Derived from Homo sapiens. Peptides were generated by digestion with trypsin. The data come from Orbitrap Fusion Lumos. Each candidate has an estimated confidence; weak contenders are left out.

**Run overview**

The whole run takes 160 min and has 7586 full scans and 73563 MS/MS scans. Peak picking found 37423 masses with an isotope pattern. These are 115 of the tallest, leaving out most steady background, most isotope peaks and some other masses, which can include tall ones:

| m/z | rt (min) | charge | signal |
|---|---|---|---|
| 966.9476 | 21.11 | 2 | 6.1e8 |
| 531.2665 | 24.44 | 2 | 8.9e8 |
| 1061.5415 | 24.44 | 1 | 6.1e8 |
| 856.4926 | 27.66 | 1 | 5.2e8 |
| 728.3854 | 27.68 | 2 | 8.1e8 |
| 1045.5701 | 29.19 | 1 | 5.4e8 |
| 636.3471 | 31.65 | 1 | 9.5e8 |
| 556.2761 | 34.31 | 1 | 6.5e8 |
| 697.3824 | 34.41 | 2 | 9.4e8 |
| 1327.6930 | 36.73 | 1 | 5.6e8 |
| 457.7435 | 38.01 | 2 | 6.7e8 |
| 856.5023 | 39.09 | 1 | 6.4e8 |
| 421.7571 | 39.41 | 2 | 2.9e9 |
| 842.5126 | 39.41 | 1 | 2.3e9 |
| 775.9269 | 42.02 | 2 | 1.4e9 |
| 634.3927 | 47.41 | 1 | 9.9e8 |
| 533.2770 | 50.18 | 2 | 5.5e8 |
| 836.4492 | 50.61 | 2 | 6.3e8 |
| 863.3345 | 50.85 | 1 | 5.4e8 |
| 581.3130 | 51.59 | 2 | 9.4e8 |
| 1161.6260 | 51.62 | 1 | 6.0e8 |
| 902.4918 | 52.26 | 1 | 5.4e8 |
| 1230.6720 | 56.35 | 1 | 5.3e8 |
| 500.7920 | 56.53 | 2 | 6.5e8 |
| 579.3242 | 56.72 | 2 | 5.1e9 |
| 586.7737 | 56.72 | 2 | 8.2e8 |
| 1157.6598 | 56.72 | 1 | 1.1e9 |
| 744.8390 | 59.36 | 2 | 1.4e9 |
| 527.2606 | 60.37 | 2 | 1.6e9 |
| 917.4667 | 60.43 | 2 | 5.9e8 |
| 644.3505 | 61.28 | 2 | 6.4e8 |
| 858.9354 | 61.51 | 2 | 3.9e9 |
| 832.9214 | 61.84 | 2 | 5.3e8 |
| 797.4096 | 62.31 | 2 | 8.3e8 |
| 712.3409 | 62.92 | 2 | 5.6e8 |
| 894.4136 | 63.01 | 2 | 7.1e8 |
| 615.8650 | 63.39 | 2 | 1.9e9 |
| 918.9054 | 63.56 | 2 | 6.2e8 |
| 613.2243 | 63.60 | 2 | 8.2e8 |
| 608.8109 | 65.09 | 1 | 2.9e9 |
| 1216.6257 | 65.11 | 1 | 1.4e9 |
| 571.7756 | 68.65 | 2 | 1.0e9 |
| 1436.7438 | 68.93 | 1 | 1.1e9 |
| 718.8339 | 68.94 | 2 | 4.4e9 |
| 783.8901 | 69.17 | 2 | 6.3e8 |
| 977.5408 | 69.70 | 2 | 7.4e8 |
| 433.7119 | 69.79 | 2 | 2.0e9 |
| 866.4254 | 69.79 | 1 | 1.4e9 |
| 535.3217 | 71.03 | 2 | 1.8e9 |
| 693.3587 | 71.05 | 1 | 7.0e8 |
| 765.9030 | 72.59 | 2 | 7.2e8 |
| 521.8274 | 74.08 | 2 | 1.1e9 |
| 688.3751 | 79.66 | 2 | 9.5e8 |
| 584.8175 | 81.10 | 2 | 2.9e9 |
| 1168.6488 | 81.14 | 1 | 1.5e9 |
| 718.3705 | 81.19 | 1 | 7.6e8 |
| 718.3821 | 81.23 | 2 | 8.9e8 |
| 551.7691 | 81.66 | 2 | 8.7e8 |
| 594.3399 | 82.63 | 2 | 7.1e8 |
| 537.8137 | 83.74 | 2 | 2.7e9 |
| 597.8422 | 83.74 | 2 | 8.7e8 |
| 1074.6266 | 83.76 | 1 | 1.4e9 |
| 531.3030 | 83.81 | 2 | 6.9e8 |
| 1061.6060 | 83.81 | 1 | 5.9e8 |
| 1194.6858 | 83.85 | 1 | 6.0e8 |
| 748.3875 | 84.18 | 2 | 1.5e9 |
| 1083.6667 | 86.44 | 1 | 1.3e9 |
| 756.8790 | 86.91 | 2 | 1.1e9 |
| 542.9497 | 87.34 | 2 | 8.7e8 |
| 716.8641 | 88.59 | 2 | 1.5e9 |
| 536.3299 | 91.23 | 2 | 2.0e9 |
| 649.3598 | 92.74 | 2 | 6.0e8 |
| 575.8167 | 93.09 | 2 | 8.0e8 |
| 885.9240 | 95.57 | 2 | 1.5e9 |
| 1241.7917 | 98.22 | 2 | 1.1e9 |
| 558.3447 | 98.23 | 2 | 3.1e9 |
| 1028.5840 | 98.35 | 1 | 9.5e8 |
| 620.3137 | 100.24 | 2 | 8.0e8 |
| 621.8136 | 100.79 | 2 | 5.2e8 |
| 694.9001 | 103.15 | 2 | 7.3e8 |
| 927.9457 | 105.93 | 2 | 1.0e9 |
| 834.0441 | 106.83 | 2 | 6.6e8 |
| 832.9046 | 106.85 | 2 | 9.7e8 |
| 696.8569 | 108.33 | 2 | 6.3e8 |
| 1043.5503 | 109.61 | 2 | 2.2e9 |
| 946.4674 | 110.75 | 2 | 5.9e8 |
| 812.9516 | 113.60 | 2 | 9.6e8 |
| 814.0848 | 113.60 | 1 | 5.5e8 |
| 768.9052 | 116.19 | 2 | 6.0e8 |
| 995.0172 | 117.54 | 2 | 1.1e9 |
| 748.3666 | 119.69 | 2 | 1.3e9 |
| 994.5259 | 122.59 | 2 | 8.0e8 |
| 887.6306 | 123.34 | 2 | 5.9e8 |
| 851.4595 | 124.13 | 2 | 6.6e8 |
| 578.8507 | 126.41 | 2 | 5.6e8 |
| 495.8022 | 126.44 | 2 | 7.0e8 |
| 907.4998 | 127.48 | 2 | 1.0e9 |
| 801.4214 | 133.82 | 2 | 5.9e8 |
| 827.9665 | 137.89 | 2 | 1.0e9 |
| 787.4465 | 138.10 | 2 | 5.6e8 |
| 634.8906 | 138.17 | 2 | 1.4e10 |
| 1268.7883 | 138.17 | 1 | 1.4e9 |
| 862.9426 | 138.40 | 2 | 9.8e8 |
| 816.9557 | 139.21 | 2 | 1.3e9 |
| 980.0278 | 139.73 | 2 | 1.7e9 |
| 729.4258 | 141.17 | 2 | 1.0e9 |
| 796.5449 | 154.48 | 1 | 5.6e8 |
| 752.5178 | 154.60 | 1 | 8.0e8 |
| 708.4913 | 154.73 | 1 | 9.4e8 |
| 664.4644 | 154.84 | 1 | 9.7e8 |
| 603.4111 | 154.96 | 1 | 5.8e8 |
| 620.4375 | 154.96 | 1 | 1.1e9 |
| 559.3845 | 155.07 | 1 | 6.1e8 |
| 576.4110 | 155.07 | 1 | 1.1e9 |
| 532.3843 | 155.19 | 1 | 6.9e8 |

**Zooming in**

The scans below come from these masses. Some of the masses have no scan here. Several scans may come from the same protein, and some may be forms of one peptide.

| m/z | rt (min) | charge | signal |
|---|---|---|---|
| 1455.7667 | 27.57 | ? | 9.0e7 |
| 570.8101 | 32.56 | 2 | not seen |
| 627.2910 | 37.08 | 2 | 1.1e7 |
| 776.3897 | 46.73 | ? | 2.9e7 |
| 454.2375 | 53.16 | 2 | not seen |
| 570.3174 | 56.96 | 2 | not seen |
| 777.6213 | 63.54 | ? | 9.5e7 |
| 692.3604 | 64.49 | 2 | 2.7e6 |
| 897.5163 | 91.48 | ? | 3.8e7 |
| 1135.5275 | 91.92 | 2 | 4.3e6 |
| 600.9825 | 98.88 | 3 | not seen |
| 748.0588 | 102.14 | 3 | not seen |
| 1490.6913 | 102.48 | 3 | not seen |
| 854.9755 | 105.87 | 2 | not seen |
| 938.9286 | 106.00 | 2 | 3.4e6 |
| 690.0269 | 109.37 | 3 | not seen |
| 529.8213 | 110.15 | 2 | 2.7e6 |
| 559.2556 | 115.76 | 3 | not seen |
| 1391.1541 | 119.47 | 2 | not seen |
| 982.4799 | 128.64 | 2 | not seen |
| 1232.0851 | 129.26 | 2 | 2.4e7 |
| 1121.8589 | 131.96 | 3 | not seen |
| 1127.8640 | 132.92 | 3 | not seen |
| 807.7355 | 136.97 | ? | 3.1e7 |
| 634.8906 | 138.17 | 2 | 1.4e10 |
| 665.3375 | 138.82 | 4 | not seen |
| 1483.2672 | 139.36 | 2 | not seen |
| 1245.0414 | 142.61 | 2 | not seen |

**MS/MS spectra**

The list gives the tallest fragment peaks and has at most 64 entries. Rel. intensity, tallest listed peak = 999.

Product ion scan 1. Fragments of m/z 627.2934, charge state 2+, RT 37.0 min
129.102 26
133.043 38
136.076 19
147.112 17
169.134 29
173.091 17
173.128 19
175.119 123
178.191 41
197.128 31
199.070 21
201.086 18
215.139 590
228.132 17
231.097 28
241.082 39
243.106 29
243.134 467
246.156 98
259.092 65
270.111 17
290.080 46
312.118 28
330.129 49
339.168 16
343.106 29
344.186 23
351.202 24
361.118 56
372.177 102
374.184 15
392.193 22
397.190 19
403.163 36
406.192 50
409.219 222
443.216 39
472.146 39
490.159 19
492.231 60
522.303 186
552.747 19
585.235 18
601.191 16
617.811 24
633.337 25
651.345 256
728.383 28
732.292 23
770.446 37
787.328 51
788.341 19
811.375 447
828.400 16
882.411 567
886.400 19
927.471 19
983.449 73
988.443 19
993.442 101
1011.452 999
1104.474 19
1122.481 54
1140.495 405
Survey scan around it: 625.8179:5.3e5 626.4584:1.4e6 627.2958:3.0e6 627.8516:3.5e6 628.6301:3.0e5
First choice: IEEAC[+57.0215]EIYAR - high
Protein: Alpha-soluble NSF attachment protein (NAPA, P54920)
Peak labels: {"y8+": 1011.452, "a2+": 215.139, "y7+": 882.411, "b2+": 243.134, "y6+": 811.375, "y9+": 1140.495, "y5+": 651.345, "y3+": 409.219, "y4+": 522.303, "y1+": 175.119, "b3+": 372.177, "y8-H2O+": 993.442, "y2+": 246.156, "int(EE)": 259.092, "int(EAC[+57.0215])": 361.118, "y9-H2O+": 1122.481, "y6++": 406.192, "int(EEA)": 330.129, "int(C[+57.0215]E)": 290.080, "b4+": 443.216, "int(EE-H2O)": 241.082, "Imm-C(cam)": 133.043, "int(C[+57.0215]EI)": 403.163, "int(EAC[+57.0215]-H2O)": 343.106, "int(EEA-H2O)": 312.118, "int(EE-CO)": 231.097, "y5-H2O+": 633.337, "b6+": 732.292, "y3-NH3+": 392.193, "Imm-Y": 136.076, "int(EEAC[+57.0215])": 490.159, "y6-H2O++": 397.190, "int(EA)": 201.086, "b5-H2O+": 585.235, "int(EA-CO)": 173.091}

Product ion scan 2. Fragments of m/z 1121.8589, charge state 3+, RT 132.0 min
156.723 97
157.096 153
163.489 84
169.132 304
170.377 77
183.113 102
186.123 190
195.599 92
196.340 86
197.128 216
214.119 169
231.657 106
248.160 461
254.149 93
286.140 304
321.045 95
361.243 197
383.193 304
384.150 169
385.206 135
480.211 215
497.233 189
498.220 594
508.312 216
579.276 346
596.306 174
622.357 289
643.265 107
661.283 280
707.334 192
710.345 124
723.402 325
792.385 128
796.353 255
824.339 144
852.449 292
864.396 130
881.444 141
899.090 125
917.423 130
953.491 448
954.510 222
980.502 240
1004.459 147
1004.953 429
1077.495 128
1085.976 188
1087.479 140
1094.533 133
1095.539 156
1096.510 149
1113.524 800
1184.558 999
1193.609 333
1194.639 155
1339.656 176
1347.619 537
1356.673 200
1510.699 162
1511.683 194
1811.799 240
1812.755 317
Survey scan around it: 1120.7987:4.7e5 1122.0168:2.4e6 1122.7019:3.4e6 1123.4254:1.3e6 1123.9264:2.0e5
First choice: GVEVTD[-18.0106]NALVNVYPVGEDYYAC[+57.0215]TETNFITK - medium; alternatively GVEVT[-18.0106]DNALVNVYPVGEDYYAC[+57.0215]TETNFITK - very low
Same sequence; the site is what is uncertain.
Protein: Retinoid isomerohydrolase (RPE65, Q16518)
Peak labels for the leading candidate: {"y10+": 1184.558, "y9+": 1113.524, "int(PVGED)": 498.220, "y11+": 1347.619, "y2+": 248.160, "y8+": 953.491, "b12+": 1193.609, "y6+": 723.402, "int(PV-CO)": 169.132, "b3+": 286.140, "int(PVGE)": 383.193, "y7+": 852.449, "y5+": 622.357, "int(PVGEDY)": 661.283, "y15+": 1811.799, "b10+": 980.502, "int(PV)": 197.128, "y4+": 508.312, "b13+": 1356.673, "y3+": 361.243, "int(VN-CO)": 186.123, "y18++": 1085.976, "b13-NH3+": 1339.656, "int(TD[-18.0106]NA)": 384.150, "int(VN)": 214.119, "y12+": 1510.699, "b11+ iso1": 1095.539, "b2+": 157.096, "y9-NH3+": 1096.510, "y17++": 1004.459, "b9+": 881.444, "b4+": 385.206, "b11+": 1094.533, "b9-NH3+": 864.396, "int(PVG)": 254.149}

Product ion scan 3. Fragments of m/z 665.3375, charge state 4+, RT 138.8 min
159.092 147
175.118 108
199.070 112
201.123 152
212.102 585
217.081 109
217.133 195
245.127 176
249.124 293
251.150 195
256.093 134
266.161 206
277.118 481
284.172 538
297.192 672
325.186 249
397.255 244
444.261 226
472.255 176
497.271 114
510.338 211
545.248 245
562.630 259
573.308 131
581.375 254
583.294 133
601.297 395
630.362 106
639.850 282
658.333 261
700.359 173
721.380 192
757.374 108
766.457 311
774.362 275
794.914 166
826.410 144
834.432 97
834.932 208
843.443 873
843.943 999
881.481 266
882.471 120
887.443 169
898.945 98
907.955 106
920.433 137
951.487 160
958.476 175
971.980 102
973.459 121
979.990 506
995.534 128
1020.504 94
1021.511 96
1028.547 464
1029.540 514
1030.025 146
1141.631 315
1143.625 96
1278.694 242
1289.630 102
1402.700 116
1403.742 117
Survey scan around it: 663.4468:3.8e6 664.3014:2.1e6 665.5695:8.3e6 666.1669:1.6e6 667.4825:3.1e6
First choice: GPGLFEVGSEPFYHLFDGQALLHK - fairly high
Protein: Retinoid isomerohydrolase (RPE65, Q16518)
Peak labels: {"y14++ iso1": 843.943, "y14++": 843.443, "a4+": 297.192, "b3+": 212.102, "y2+": 284.172, "y17++": 979.990, "int(FE)": 277.118, "y9+": 1028.547, "b6+": 601.297, "y10+": 1141.631, "y7+": 766.457, "int(FE-CO)": 249.124, "y11++": 639.850, "y8+": 881.481, "int(PFYHL)": 658.333, "y14+++": 562.630, "y5+": 581.375, "b4+": 325.186, "int(PFYH)": 545.248, "y3+": 397.255, "y11+": 1278.694, "a5+": 444.261, "y4+": 510.338, "y14-NH3++": 834.932, "y2-H2O+": 266.161, "int(PF-CO)": 217.133, "int(HL)": 251.150, "y12++": 721.380, "b5+": 472.255, "int(PF)": 245.127, "b7+": 700.359, "y13++": 794.914, "y16++": 951.487, "b9-H2O+": 826.410, "b10+": 973.459, "int(SE-H2O)": 199.070, "int(SE)": 217.081, "y15++": 907.955, "y14-H2O++": 834.432}

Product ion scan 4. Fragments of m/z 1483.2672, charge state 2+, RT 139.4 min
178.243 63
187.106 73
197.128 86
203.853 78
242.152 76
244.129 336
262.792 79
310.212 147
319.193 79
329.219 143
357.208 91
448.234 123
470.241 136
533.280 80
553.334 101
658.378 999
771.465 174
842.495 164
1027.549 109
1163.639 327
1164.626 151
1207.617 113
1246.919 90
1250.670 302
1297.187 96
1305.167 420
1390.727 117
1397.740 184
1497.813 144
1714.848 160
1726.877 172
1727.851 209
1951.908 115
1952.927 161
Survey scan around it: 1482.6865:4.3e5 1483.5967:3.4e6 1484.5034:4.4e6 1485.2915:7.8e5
First choice: SVGIPVLC[+57.0215]LNSVDDVFSPSHAIPIETAK - fairly high
Protein: Phospholipase ABHD3 (ABHD3, Q8WU67)
Peak labels: {"y6+": 658.378, "y24++": 1305.167, "b3+": 244.129, "y11+": 1163.639, "y12+": 1250.670, "y13+": 1397.740, "y7+": 771.465, "y16+": 1726.877, "y8+": 842.495, "int(IPV)": 310.212, "a4+": 329.219, "int(PVLC[+57.0215])": 470.241, "y4+": 448.234, "b6+": 553.334, "b4+": 357.208, "int(PV)": 197.128, "y3+": 319.193, "b2+": 187.106}

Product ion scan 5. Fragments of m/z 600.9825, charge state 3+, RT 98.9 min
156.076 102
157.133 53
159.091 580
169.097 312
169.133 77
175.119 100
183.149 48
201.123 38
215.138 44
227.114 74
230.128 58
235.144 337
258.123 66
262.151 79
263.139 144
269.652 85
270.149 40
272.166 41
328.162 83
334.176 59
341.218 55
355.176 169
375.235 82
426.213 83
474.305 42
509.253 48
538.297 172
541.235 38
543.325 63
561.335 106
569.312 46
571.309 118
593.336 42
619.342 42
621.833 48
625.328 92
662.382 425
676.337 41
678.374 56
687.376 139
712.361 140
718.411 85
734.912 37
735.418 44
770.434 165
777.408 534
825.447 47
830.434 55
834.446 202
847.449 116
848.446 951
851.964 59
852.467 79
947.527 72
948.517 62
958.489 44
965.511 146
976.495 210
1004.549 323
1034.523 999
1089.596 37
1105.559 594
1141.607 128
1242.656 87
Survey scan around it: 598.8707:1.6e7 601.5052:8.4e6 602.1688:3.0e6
First choice: KLFETVEELSSPLTAH - fairly high
Protein: Retinoid isomerohydrolase (RPE65, Q16518)
Peak labels: {"b8+": 976.495, "y5+": 538.297, "y7+": 712.361, "b7+": 847.449, "y1+": 156.076, "y6+": 625.328, "b6+": 718.411, "y5++": 269.652, "y3+": 328.162, "y2+": 227.114, "b7-NH3+": 830.434, "y8+": 825.447, "b8-H2O+": 958.489, "b5+": 619.342}

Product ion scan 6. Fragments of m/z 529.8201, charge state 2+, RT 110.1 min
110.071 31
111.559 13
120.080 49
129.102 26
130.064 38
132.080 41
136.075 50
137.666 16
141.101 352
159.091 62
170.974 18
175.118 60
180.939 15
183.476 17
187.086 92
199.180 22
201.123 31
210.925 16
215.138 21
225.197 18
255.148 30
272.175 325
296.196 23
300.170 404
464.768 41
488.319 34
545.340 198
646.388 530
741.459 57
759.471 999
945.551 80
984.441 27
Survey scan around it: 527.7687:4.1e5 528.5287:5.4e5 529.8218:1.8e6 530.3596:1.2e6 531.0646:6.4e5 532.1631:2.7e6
First choice: LWLTGSLLR - high
Protein: Retinoid isomerohydrolase (RPE65, Q16518)
Peak labels: {"y7+": 759.471, "y6+": 646.388, "b2+": 300.170, "a2+": 272.175, "y5+": 545.340, "y8+": 945.551, "Imm-W": 159.091, "y1+": 175.118, "y7-H2O+": 741.459, "y8-NH3++": 464.768, "y4+": 488.319, "int(SL)": 201.123, "int(LT)": 215.138}

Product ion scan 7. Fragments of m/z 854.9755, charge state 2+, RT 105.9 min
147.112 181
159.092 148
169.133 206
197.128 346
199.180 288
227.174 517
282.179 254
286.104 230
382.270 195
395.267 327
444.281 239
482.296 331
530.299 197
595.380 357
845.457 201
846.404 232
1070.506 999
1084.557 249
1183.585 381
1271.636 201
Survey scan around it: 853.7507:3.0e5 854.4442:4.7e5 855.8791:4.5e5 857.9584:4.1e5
First choice: LLLSVLPQHVAMEMK - fairly high
Protein: Adenylate cyclase type 6 (ADCY6, O43306)
Peak labels: {"y9+": 1070.506, "b2+": 227.174, "y10+": 1183.585, "a2+": 199.180, "y1+": 147.112}

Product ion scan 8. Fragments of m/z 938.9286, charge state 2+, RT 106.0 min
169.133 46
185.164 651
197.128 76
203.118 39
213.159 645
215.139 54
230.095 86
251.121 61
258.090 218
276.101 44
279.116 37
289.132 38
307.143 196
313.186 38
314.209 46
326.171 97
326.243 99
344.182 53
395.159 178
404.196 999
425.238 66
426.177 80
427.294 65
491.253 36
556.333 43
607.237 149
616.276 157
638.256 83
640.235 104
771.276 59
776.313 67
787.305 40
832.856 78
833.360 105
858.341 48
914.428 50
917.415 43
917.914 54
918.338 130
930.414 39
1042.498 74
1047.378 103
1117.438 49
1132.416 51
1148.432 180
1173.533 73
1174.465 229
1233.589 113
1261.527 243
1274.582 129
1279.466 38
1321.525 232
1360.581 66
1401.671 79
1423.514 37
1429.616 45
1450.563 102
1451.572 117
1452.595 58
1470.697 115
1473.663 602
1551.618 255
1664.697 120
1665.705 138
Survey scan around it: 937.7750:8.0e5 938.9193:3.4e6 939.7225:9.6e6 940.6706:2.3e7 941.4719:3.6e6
First choice: IVITEFGTC[+57.0215]AFPDPC[+57.0215]K and a sodium ion in place of a proton (+21.982 Da), position not fixed by the fragments - fairly high
Protein: Retinoid isomerohydrolase (RPE65, Q16518)
Peak labels: {"y3+": 404.196, "a2+": 185.164, "b2+": 213.159, "b13+": 1473.663, "y13+": 1551.618, "y11+": 1321.525, "y10+": 1174.465, "int(PC[+57.0215])": 258.090, "y2+": 307.143, "y14+ iso1": 1665.705, "y14+": 1664.697, "y12+ iso1": 1451.572, "y14++ iso1": 833.360, "y12+": 1450.563, "b3+": 326.243, "int(ITE-H2O)": 326.171, "int(PC[+57.0215]-CO)": 230.095, "y5+": 638.256, "y14++": 832.856, "int(IT-H2O)": 197.128, "y13++": 776.313, "b4+": 427.294, "int(IT)": 215.139, "int(ITE)": 344.182, "y9+": 1117.438, "int(VIT)": 314.209, "b5+": 556.333, "p-NH3++": 930.414, "y2-H2O+": 289.132}

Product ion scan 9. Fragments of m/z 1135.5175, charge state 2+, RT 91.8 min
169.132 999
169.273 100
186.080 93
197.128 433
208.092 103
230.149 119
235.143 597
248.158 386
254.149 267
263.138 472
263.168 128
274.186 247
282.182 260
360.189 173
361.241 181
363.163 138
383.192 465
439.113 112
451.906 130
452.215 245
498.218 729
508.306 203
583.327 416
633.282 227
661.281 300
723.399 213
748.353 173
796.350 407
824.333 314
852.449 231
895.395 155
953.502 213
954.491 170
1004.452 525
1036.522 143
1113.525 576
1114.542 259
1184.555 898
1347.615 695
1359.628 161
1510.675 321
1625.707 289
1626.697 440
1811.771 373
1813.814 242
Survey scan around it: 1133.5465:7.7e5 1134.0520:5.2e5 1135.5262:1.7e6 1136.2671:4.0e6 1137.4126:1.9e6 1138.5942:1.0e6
First choice: VYPVGEDYYAC[+57.0215]TETNFITK - high
Protein: Retinoid isomerohydrolase (RPE65, Q16518)
Peak labels: {"int(PV-CO)": 169.132, "y10+": 1184.555, "int(PVGED)": 498.218, "y11+": 1347.615, "a2+": 235.143, "y9+": 1113.525, "y17++": 1004.452, "b2+": 263.138, "int(PVGE)": 383.192, "y13+ iso1": 1626.697, "int(PV)": 197.128, "y2+": 248.158, "y15+": 1811.771, "y12+": 1510.675, "int(PVGEDY)": 661.281, "y13+": 1625.707, "int(PVG)": 254.149, "y7+": 852.449, "y8+": 953.502, "y6+": 723.399, "y4+": 508.306, "y3+": 361.241, "b3+": 360.189, "int(TNF)": 363.163, "y2-H2O+": 230.149}

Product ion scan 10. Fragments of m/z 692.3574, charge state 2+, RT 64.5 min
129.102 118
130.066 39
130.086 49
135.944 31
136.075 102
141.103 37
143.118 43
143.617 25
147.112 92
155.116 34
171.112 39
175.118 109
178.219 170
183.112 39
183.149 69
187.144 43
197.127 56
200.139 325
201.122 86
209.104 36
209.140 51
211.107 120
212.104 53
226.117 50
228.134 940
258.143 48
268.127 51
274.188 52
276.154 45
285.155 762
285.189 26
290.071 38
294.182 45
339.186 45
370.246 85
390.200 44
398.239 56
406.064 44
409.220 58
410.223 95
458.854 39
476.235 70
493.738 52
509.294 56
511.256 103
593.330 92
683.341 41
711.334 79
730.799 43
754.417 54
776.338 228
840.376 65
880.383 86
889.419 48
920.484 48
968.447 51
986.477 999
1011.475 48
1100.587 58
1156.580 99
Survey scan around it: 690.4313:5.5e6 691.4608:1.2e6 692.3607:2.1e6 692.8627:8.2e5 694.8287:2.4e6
First choice: NLGIPLGQDAEEK - high
Protein: Mitochondrial adenyl nucleotide antiporter SLC25A24 (SLC25A24, Q6NUK1)
Peak labels: {"y9+": 986.477, "b2+": 228.134, "b3+": 285.155, "a2+": 200.139, "y7+": 776.338, "b2-NH3+": 211.107, "y1-H2O+": 129.102, "y11+": 1156.580, "y1+": 147.112, "a4+": 370.246, "y4+": 476.235, "b4+": 398.239, "y9++": 493.738, "b3-NH3+": 268.127, "y1-NH3+": 130.086, "y2-H2O+": 258.143, "y8+": 889.419, "y2+": 276.154, "int(LG-CO)": 143.118, "int(LG)": 171.112}

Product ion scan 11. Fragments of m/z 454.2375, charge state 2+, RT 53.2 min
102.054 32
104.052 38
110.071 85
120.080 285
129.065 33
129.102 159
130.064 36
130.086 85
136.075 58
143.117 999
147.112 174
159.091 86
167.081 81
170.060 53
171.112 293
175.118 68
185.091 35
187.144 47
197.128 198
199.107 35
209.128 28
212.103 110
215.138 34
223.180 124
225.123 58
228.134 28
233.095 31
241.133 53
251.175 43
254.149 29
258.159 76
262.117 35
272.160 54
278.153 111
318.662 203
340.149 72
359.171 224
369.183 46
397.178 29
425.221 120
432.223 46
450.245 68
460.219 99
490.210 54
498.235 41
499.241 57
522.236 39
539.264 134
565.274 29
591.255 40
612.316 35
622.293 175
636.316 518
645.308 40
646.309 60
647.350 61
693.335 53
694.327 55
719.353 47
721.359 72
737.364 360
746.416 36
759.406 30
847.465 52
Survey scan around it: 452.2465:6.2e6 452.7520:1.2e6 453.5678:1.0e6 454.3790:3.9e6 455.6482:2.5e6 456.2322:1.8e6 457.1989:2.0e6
First choice: GITPNFMK - high
Protein: Mitochondrial adenyl nucleotide antiporter SLC25A24 (SLC25A24, Q6NUK1)
Peak labels: {"a2+": 143.117, "y5+": 636.316, "y6+": 737.364, "b2+": 171.112, "Imm-F": 120.080, "int(PNF)": 359.171, "y5++": 318.662, "int(IT-H2O)": 197.128, "y1+": 147.112, "y1-H2O+": 129.102, "y4+": 539.264, "y3+": 425.221, "y2+": 278.153, "int(PN)": 212.103, "int(TPNF)": 460.219, "y1-NH3+": 130.086, "int(PNFM)": 490.210, "b3+": 272.160, "int(IT-CO)": 187.144, "y6-H2O+": 719.353, "y6++": 369.183, "y4-NH3+": 522.236, "Imm-M": 104.052, "int(TP)": 199.107, "int(NF)": 262.117, "b6-H2O+": 612.316, "int(IT)": 215.138, "b3-H2O+": 254.149}

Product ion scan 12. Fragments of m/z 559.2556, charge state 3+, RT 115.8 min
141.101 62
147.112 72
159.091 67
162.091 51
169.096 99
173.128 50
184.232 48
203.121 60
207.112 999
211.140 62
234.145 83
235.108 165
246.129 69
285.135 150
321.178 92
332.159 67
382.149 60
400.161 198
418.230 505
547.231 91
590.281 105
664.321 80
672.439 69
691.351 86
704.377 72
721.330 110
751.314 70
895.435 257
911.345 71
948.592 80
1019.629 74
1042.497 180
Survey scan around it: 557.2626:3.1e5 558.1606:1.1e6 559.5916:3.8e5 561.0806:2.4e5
First choice: SFDFHFGFC[+57.0215]IPSSK - high
Protein: Protein unc-119 homolog A (UNC119, Q13432)
Peak labels: {"a2+": 207.112, "y4+": 418.230, "y8+": 895.435, "int(DFH)": 400.161, "y9+": 1042.497, "b2+": 235.108, "int(FH)": 285.135, "y12++": 721.330, "y10++": 590.281, "y3+": 321.178, "int(FDFH)": 547.231, "y6+": 691.351, "y2+": 234.145, "y1+": 147.112}

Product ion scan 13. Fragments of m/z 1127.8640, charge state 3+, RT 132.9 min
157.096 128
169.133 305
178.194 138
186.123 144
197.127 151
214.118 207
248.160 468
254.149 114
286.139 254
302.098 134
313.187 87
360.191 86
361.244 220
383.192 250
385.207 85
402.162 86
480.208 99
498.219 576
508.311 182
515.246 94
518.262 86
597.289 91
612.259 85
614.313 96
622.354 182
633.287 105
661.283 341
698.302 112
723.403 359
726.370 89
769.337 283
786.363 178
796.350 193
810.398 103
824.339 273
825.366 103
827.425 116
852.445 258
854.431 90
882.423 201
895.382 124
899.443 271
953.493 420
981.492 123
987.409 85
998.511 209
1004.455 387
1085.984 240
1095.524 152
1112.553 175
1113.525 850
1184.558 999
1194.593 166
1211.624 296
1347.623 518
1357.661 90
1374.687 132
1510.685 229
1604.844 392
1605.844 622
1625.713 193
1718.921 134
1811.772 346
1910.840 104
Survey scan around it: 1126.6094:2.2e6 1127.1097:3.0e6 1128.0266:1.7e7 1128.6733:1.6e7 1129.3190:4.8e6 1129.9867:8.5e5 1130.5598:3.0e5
Compared with scan 9, this peptide measures about 1111.55 Da heavier. Recurring here: scan 9's y8+, y9+, y10+, y11+, y12+, y13+, y15+ and y17++. Moved by the same mass: scan 9's b2+ to 1374.687 (b13+ here).
First choice: GVEVTDNALVNVYPVGEDYYAC[+57.0215]TETNFITK - high
Protein: Retinoid isomerohydrolase (RPE65, Q16518)
Peak labels: {"y10+": 1184.558, "y9+": 1113.525, "int(PVGED)": 498.219, "y11+": 1347.623, "y2+": 248.160, "y8+": 953.493, "y17++": 1004.455, "y6+": 723.403, "y15+": 1811.772, "int(PVGEDY)": 661.283, "int(PV-CO)": 169.133, "b12+": 1211.624, "b8-NH3+": 769.337, "b9+": 899.443, "y7+": 852.445, "b3+": 286.139, "int(PVGE)": 383.192, "y18++": 1085.984, "y12+": 1510.685, "y3+": 361.244, "b10+": 998.511, "int(VN)": 214.118, "b9-NH3+": 882.423, "y13+": 1625.713, "y5+": 622.354, "y4+": 508.311, "b8+": 786.363, "b11+": 1112.553, "b12-NH3+": 1194.593, "b11-NH3+": 1095.524, "int(PV)": 197.127, "int(VN-CO)": 186.123, "int(GED)": 302.098, "b13+": 1374.687, "b2+": 157.096, "b10-NH3+": 981.492, "int(PVG)": 254.149, "b7-NH3+": 698.302, "y16+": 1910.840, "b13-NH3+": 1357.661, "int(VNV)": 313.187, "int(VYP)": 360.191, "int(TDNA)": 402.162, "b4+": 385.207}

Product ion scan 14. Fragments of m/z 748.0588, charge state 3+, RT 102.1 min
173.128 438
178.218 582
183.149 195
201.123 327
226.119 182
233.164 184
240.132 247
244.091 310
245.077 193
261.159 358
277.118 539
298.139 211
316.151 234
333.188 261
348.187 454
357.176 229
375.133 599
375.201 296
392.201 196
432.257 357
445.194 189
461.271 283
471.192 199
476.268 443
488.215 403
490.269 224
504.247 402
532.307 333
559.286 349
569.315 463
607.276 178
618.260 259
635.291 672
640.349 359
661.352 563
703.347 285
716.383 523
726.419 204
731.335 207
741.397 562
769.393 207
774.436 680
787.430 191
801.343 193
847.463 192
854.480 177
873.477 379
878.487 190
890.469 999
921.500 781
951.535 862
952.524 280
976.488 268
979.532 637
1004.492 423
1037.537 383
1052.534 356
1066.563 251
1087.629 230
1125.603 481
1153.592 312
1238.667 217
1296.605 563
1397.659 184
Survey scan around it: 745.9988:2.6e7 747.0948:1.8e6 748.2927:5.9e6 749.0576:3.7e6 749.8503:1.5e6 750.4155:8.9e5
First choice: KLFETVEELSS[+27.9949]PLTAHVTGR - very low
Protein: Retinoid isomerohydrolase (RPE65, Q16518), if the peptide is right
Peak labels: {"y9+": 951.535, "y7+": 741.397, "y5+": 569.315, "y9++": 476.268, "y6+": 640.349, "y4+": 432.257, "y11+": 1153.592, "b8+": 976.488, "y3+": 333.188, "y10+": 1066.563, "b7+": 847.463, "y8+": 854.480}

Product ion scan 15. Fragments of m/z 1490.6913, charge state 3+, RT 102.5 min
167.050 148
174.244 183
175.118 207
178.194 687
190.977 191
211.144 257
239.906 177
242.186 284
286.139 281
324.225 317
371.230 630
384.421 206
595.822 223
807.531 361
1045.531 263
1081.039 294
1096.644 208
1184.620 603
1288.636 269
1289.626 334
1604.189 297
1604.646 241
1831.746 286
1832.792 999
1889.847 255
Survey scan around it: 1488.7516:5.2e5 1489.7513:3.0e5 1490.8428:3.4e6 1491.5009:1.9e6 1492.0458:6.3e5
First choice: IKEPLLLPEDDTRDNVFYYGEEGGGEEDQDYDITQLHR at M+1 - low
Protein: Cadherin-3 (CDH3, P22223), if the peptide is right
Peak labels: {"y16+": 1832.792, "b3+": 371.230, "b7+": 807.531, "int(PLL)": 324.225, "y31++": 1831.746, "b2+": 242.186, "y10+": 1288.636, "y8+": 1045.531, "int(PL)": 211.144, "y1+": 175.118}

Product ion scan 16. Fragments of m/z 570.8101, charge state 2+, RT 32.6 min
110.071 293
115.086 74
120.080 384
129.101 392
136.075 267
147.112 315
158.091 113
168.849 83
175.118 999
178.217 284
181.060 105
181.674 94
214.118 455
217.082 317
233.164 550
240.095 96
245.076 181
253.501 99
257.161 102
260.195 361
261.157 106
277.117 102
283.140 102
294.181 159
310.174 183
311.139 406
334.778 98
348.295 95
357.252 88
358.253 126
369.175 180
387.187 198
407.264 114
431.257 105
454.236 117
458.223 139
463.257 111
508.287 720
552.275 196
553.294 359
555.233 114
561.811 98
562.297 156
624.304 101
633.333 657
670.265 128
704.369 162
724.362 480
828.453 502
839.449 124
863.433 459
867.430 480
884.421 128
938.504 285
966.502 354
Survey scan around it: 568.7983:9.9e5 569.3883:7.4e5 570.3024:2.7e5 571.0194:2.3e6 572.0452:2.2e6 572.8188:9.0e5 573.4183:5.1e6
First choice: FIRTDAYVR - high
Protein: Retinoid isomerohydrolase (RPE65, Q16518)
Peak labels: {"y1+": 175.118, "y4+": 508.287, "b5+": 633.333, "a2+": 233.164, "b7+": 867.430, "y6+": 724.362, "y7-NH3+": 863.433, "Imm-F": 120.080, "b8+": 966.502, "int(TD)": 217.082, "a8+": 938.504, "Imm-Y": 136.075, "b6+": 704.369, "p-NH3++": 562.297, "y1-NH3+": 158.091, "b2+": 261.157, "y2-NH3+": 257.161}

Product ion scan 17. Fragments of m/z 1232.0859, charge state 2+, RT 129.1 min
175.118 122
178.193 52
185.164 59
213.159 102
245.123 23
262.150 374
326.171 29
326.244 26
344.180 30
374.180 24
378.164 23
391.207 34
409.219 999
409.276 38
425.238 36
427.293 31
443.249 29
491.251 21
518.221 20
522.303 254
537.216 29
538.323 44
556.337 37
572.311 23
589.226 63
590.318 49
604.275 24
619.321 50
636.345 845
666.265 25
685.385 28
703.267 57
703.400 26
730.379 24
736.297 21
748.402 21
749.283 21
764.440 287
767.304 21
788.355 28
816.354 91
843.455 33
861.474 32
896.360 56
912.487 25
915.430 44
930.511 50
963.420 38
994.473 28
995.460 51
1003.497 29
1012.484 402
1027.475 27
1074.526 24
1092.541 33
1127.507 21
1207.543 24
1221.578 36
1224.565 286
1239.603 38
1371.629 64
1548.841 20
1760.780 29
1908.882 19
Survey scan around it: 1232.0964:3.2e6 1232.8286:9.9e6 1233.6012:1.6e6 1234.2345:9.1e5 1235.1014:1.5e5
Against scan 8, this peptide measures about 586.31 Da heavier. Shared peaks include scan 8's b2+, b3+, b4+ and b5+. Moved by the same mass: that scan's y5+ to 1224.565 (y10+ here), y10+ to 1760.780 (y15+ here).
First choice: IVITEFGTC[+57.0215]AFPDPC[+47.9847]KNIFSR - fairly high
Protein: Retinoid isomerohydrolase (RPE65, Q16518)
Peak labels: {"y3+": 409.219, "y5+": 636.345, "y8+": 1012.484, "y2+": 262.150, "y6+": 764.440, "y10+": 1224.565, "y4+": 522.303, "y1+": 175.118, "b2+": 213.159, "y11+": 1371.629, "int(PDPC[+47.9847]K)": 589.226, "a2+": 185.164, "int(PDPC[+47.9847]KN)": 703.267, "y8-NH3+": 995.460, "y5-NH3+": 619.321, "b5-H2O+": 538.323, "y7+": 915.430, "b11+": 1239.603, "b4-H2O+": 409.276, "b5+": 556.337, "b11-H2O+": 1221.578, "y3-H2O+": 391.207, "b8-H2O+": 843.455, "b10+": 1092.541, "b8+": 861.474, "b4+": 427.293, "int(ITE)": 344.180, "int(ITE-H2O)": 326.171, "y15+": 1760.780, "b9-H2O+": 1003.497, "int(VITE)": 443.249, "y8-H2O+": 994.473, "b6-H2O+": 685.385, "b3+": 326.244, "b6+": 703.400, "b10-H2O+": 1074.526, "y10-NH3++": 604.275, "y10-NH3+": 1207.543, "int(TEF)": 378.164, "y2-NH3+": 245.123, "y9+": 1127.507, "int(ITEF)": 491.251}

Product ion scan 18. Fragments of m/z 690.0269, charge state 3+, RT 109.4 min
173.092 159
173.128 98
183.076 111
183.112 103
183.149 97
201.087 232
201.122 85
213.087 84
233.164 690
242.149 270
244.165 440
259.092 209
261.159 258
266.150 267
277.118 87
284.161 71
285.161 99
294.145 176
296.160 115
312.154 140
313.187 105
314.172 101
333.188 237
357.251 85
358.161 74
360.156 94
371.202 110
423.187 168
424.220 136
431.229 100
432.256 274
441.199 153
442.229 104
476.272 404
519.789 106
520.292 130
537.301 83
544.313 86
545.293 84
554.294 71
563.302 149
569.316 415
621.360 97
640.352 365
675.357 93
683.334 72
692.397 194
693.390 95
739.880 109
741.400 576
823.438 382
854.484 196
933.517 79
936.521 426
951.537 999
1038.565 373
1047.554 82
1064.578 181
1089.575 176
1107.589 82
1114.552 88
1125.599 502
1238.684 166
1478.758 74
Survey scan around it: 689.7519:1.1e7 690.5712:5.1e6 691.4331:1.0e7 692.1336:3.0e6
First choice: LFETVEE[-18.0106]LSSPLTAHVTGR - low; alternatively LFET[-18.0106]VEELSSPLTAHVTGR - very low; alternatively LFETVE[-18.0106]ELSSPLTAHVTGR - very low; alternatively LFE[-18.0106]TVEELSSPLTAHVTGR - very low
Same sequence; the site is what is uncertain.
Protein: Retinoid isomerohydrolase (RPE65, Q16518)
Peak labels for the leading candidate: {"y9+": 951.537, "a2+": 233.164, "y7+": 741.400, "y11+": 1125.599, "y5+": 569.316, "y9++": 476.272, "y10+": 1038.565, "y6+": 640.352, "y4+": 432.256, "b2+": 261.159, "y3+": 333.188, "y8+": 854.484, "int(E[-18.0106]LS-H2O)": 294.145, "y12+": 1238.684, "int(TA)": 173.092, "int(TVEE[-18.0106])": 441.199, "y11++": 563.302, "int(E[-18.0106]LS)": 312.154, "y10++ iso1": 520.292, "y7++": 371.202, "y14++": 739.880, "y10++": 519.789, "int(TV-H2O)": 183.112, "y5++": 285.161, "int(TV-CO)": 173.128, "y13++": 675.357, "int(FE)": 277.118, "int(TV)": 201.122, "y11-H2O+": 1107.589, "y9-H2O+": 933.517, "y14+": 1478.758, "y11-H2O++": 554.294}

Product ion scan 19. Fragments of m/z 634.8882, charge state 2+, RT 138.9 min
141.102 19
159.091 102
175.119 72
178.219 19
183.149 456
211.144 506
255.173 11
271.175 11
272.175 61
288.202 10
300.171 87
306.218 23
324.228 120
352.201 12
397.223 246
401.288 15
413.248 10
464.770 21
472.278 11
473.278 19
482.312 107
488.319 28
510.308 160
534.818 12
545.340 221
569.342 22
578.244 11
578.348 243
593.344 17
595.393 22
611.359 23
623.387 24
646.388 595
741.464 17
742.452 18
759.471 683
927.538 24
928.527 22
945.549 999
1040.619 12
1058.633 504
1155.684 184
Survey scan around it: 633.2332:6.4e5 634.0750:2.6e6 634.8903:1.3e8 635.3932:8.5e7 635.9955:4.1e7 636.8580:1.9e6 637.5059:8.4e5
Relative to scan 6, the neutral mass is about 210.14 Da heavier. The peaks in common include that scan's y1+, y4+, y5+, y6+, y7+ and y8+. Moved by the same mass: scan 6's b2+ to 510.308 (b4+ here).
First choice: IPLWLTGSLLR - high
Protein: Retinoid isomerohydrolase (RPE65, Q16518)
Peak labels: {"y8+": 945.549, "y7+": 759.471, "y6+": 646.388, "b2+": 211.144, "y9+": 1058.633, "a2+": 183.149, "int(PLW)": 397.223, "y10++": 578.348, "y5+": 545.340, "y10+": 1155.684, "b4+": 510.308, "b3+": 324.228, "a4+": 482.312, "Imm-W": 159.091, "int(LW)": 300.171, "y1+": 175.119, "int(LW-CO)": 272.175, "y4+": 488.319, "b5+": 623.387, "y8-H2O+": 927.538, "b3-H2O+": 306.218, "int(PLWLT)": 611.359, "y8-NH3+": 928.527, "a5+": 595.393, "y10-H2O++": 569.342, "y8-NH3++": 464.770, "y8++": 473.278, "y7-NH3+": 742.452, "y7-H2O+": 741.464, "y3+": 401.288, "y9-H2O+": 1040.619, "y2-NH3+": 271.175, "y2+": 288.202}

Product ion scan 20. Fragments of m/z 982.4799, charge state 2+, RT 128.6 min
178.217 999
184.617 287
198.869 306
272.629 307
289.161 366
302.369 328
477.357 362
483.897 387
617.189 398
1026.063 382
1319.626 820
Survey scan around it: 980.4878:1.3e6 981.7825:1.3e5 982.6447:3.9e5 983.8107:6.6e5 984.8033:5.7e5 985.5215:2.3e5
First choice: WTPFIKDIMEDAIDNR - low
Protein: Syntaxin-binding protein 3 (STXBP3, O00186), if the peptide is right
Peak labels: {"y11+": 1319.626, "y2+": 289.161}

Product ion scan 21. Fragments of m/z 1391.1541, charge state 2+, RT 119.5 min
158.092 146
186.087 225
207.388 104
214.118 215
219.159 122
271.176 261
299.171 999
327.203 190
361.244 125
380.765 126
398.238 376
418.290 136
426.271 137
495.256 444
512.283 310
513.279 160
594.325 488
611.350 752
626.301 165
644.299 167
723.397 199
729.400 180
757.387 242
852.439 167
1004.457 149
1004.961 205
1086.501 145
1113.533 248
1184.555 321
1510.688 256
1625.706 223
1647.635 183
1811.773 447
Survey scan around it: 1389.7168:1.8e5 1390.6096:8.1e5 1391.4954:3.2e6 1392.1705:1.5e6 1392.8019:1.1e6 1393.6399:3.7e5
Compared with scan 9, the neutral mass is about 511.27 Da heavier. Shared peaks include that scan's y6+, y7+, y9+, y10+, y12+, y13+, y15+ and y17++.
First choice: NALVNVYPVGEDYYAC[+57.0215]TETNFITK - high
Protein: Retinoid isomerohydrolase (RPE65, Q16518)
Peak labels: {"b3+": 299.171, "b6+": 611.350, "b6-NH3+": 594.325, "y15+": 1811.773, "b5-NH3+": 495.256, "b4+": 398.238, "y10+": 1184.555, "b5+": 512.283, "a3+": 271.176, "y12+": 1510.688, "y9+": 1113.533, "b7-NH3+": 757.387, "b2+": 186.087, "y13+": 1625.706, "int(VN)": 214.118, "y17++ iso1": 1004.961, "y6+": 723.397, "int(LVN)": 327.203, "y7+": 852.439, "y17++": 1004.457, "a2+": 158.092, "int(LVNV)": 426.271, "y3+": 361.244}

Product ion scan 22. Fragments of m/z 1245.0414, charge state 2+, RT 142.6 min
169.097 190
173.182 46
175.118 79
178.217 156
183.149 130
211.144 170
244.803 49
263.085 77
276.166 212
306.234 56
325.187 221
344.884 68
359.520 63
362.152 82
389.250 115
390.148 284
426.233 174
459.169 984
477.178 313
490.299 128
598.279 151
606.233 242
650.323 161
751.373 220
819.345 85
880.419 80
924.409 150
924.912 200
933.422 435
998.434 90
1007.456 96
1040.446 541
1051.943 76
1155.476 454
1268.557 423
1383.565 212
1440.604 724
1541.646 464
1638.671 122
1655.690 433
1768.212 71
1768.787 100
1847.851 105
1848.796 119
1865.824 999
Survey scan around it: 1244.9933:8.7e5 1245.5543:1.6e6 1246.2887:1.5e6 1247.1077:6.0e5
First choice: unknown

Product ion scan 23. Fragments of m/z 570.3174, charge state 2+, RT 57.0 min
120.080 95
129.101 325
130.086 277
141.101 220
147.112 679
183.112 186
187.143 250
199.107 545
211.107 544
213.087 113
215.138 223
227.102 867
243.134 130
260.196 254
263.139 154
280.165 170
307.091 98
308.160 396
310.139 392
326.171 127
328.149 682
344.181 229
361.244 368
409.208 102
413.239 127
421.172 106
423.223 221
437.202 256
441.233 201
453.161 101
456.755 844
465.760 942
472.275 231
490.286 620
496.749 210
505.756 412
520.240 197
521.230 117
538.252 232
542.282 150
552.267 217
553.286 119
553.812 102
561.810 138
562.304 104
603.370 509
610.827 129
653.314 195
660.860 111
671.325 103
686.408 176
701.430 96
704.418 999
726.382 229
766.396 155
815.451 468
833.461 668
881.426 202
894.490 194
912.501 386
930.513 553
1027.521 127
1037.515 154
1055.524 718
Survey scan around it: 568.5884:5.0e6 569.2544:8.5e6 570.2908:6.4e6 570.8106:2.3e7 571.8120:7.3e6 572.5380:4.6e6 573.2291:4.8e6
First choice: unassigned

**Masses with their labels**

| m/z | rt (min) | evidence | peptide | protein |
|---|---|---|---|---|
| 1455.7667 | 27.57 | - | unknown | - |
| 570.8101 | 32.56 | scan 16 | FIRTDAYVR | RPE65 |
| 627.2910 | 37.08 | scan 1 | IEEAC[+57.0215]EIYAR | NAPA |
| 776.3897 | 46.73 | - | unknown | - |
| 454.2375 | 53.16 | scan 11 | GITPNFMK | SLC25A24 |
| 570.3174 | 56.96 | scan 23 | unknown | - |
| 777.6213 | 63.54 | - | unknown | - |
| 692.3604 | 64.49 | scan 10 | NLGIPLGQDAEEK | SLC25A24 |
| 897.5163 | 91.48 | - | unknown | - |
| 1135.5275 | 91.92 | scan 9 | VYPVGEDYYAC[+57.0215]TETNFITK | RPE65 |
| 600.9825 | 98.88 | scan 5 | KLFETVEELSSPLTAH | RPE65 |
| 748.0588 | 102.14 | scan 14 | KLFETVEELSS[+27.9949]PLTAHVTGR (only a guess) | RPE65, if the peptide is right |
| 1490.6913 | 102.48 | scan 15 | IKEPLLLPEDDTRDNVFYYGEEGGGEEDQDYDITQLHR at M+1 (uncertain) | CDH3, if the peptide is right |
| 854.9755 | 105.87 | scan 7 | LLLSVLPQHVAMEMK | ADCY6 |
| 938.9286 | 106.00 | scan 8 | IVITEFGTC[+57.0215]AFPDPC[+57.0215]K and a sodium ion in place of a proton (+21.982 Da), position not fixed by the fragments | RPE65 |
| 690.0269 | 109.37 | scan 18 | LFETVEE[-18.0106]LSSPLTAHVTGR (site uncertain) | RPE65 |
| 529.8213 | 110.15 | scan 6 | LWLTGSLLR | RPE65 |
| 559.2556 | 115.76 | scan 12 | SFDFHFGFC[+57.0215]IPSSK | UNC119 |
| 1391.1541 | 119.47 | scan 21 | NALVNVYPVGEDYYAC[+57.0215]TETNFITK | RPE65 |
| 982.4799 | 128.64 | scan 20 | WTPFIKDIMEDAIDNR (uncertain) | STXBP3, if the peptide is right |
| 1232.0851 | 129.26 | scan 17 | IVITEFGTC[+57.0215]AFPDPC[+47.9847]KNIFSR | RPE65 |
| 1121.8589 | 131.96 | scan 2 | GVEVTD[-18.0106]NALVNVYPVGEDYYAC[+57.0215]TETNFITK (site uncertain) | RPE65 |
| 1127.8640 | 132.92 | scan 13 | GVEVTDNALVNVYPVGEDYYAC[+57.0215]TETNFITK | RPE65 |
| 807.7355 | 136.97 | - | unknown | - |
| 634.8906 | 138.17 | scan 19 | IPLWLTGSLLR | RPE65 |
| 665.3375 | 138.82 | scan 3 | GPGLFEVGSEPFYHLFDGQALLHK | RPE65 |
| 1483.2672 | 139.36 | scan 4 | SVGIPVLC[+57.0215]LNSVDDVFSPSHAIPIETAK | ABHD3 |
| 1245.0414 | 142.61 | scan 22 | unknown | - |

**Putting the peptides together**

- Scans 2, 3, 5, 6, 8, 9, 13, 16, 17, 18, 19 and 21: 11 peptides of Retinoid isomerohydrolase (RPE65, Q16518). These scans cover residues 14-44, 46-69, 83-91, 98-118 and 125-154 of its 533 residues. Scan 14 may belong here too.
- Scans 10 and 11: 2 peptides of Mitochondrial adenyl nucleotide antiporter SLC25A24 (SLC25A24, Q6NUK1). These scans cover residues 50-62 and 446-453 of its 477 residues.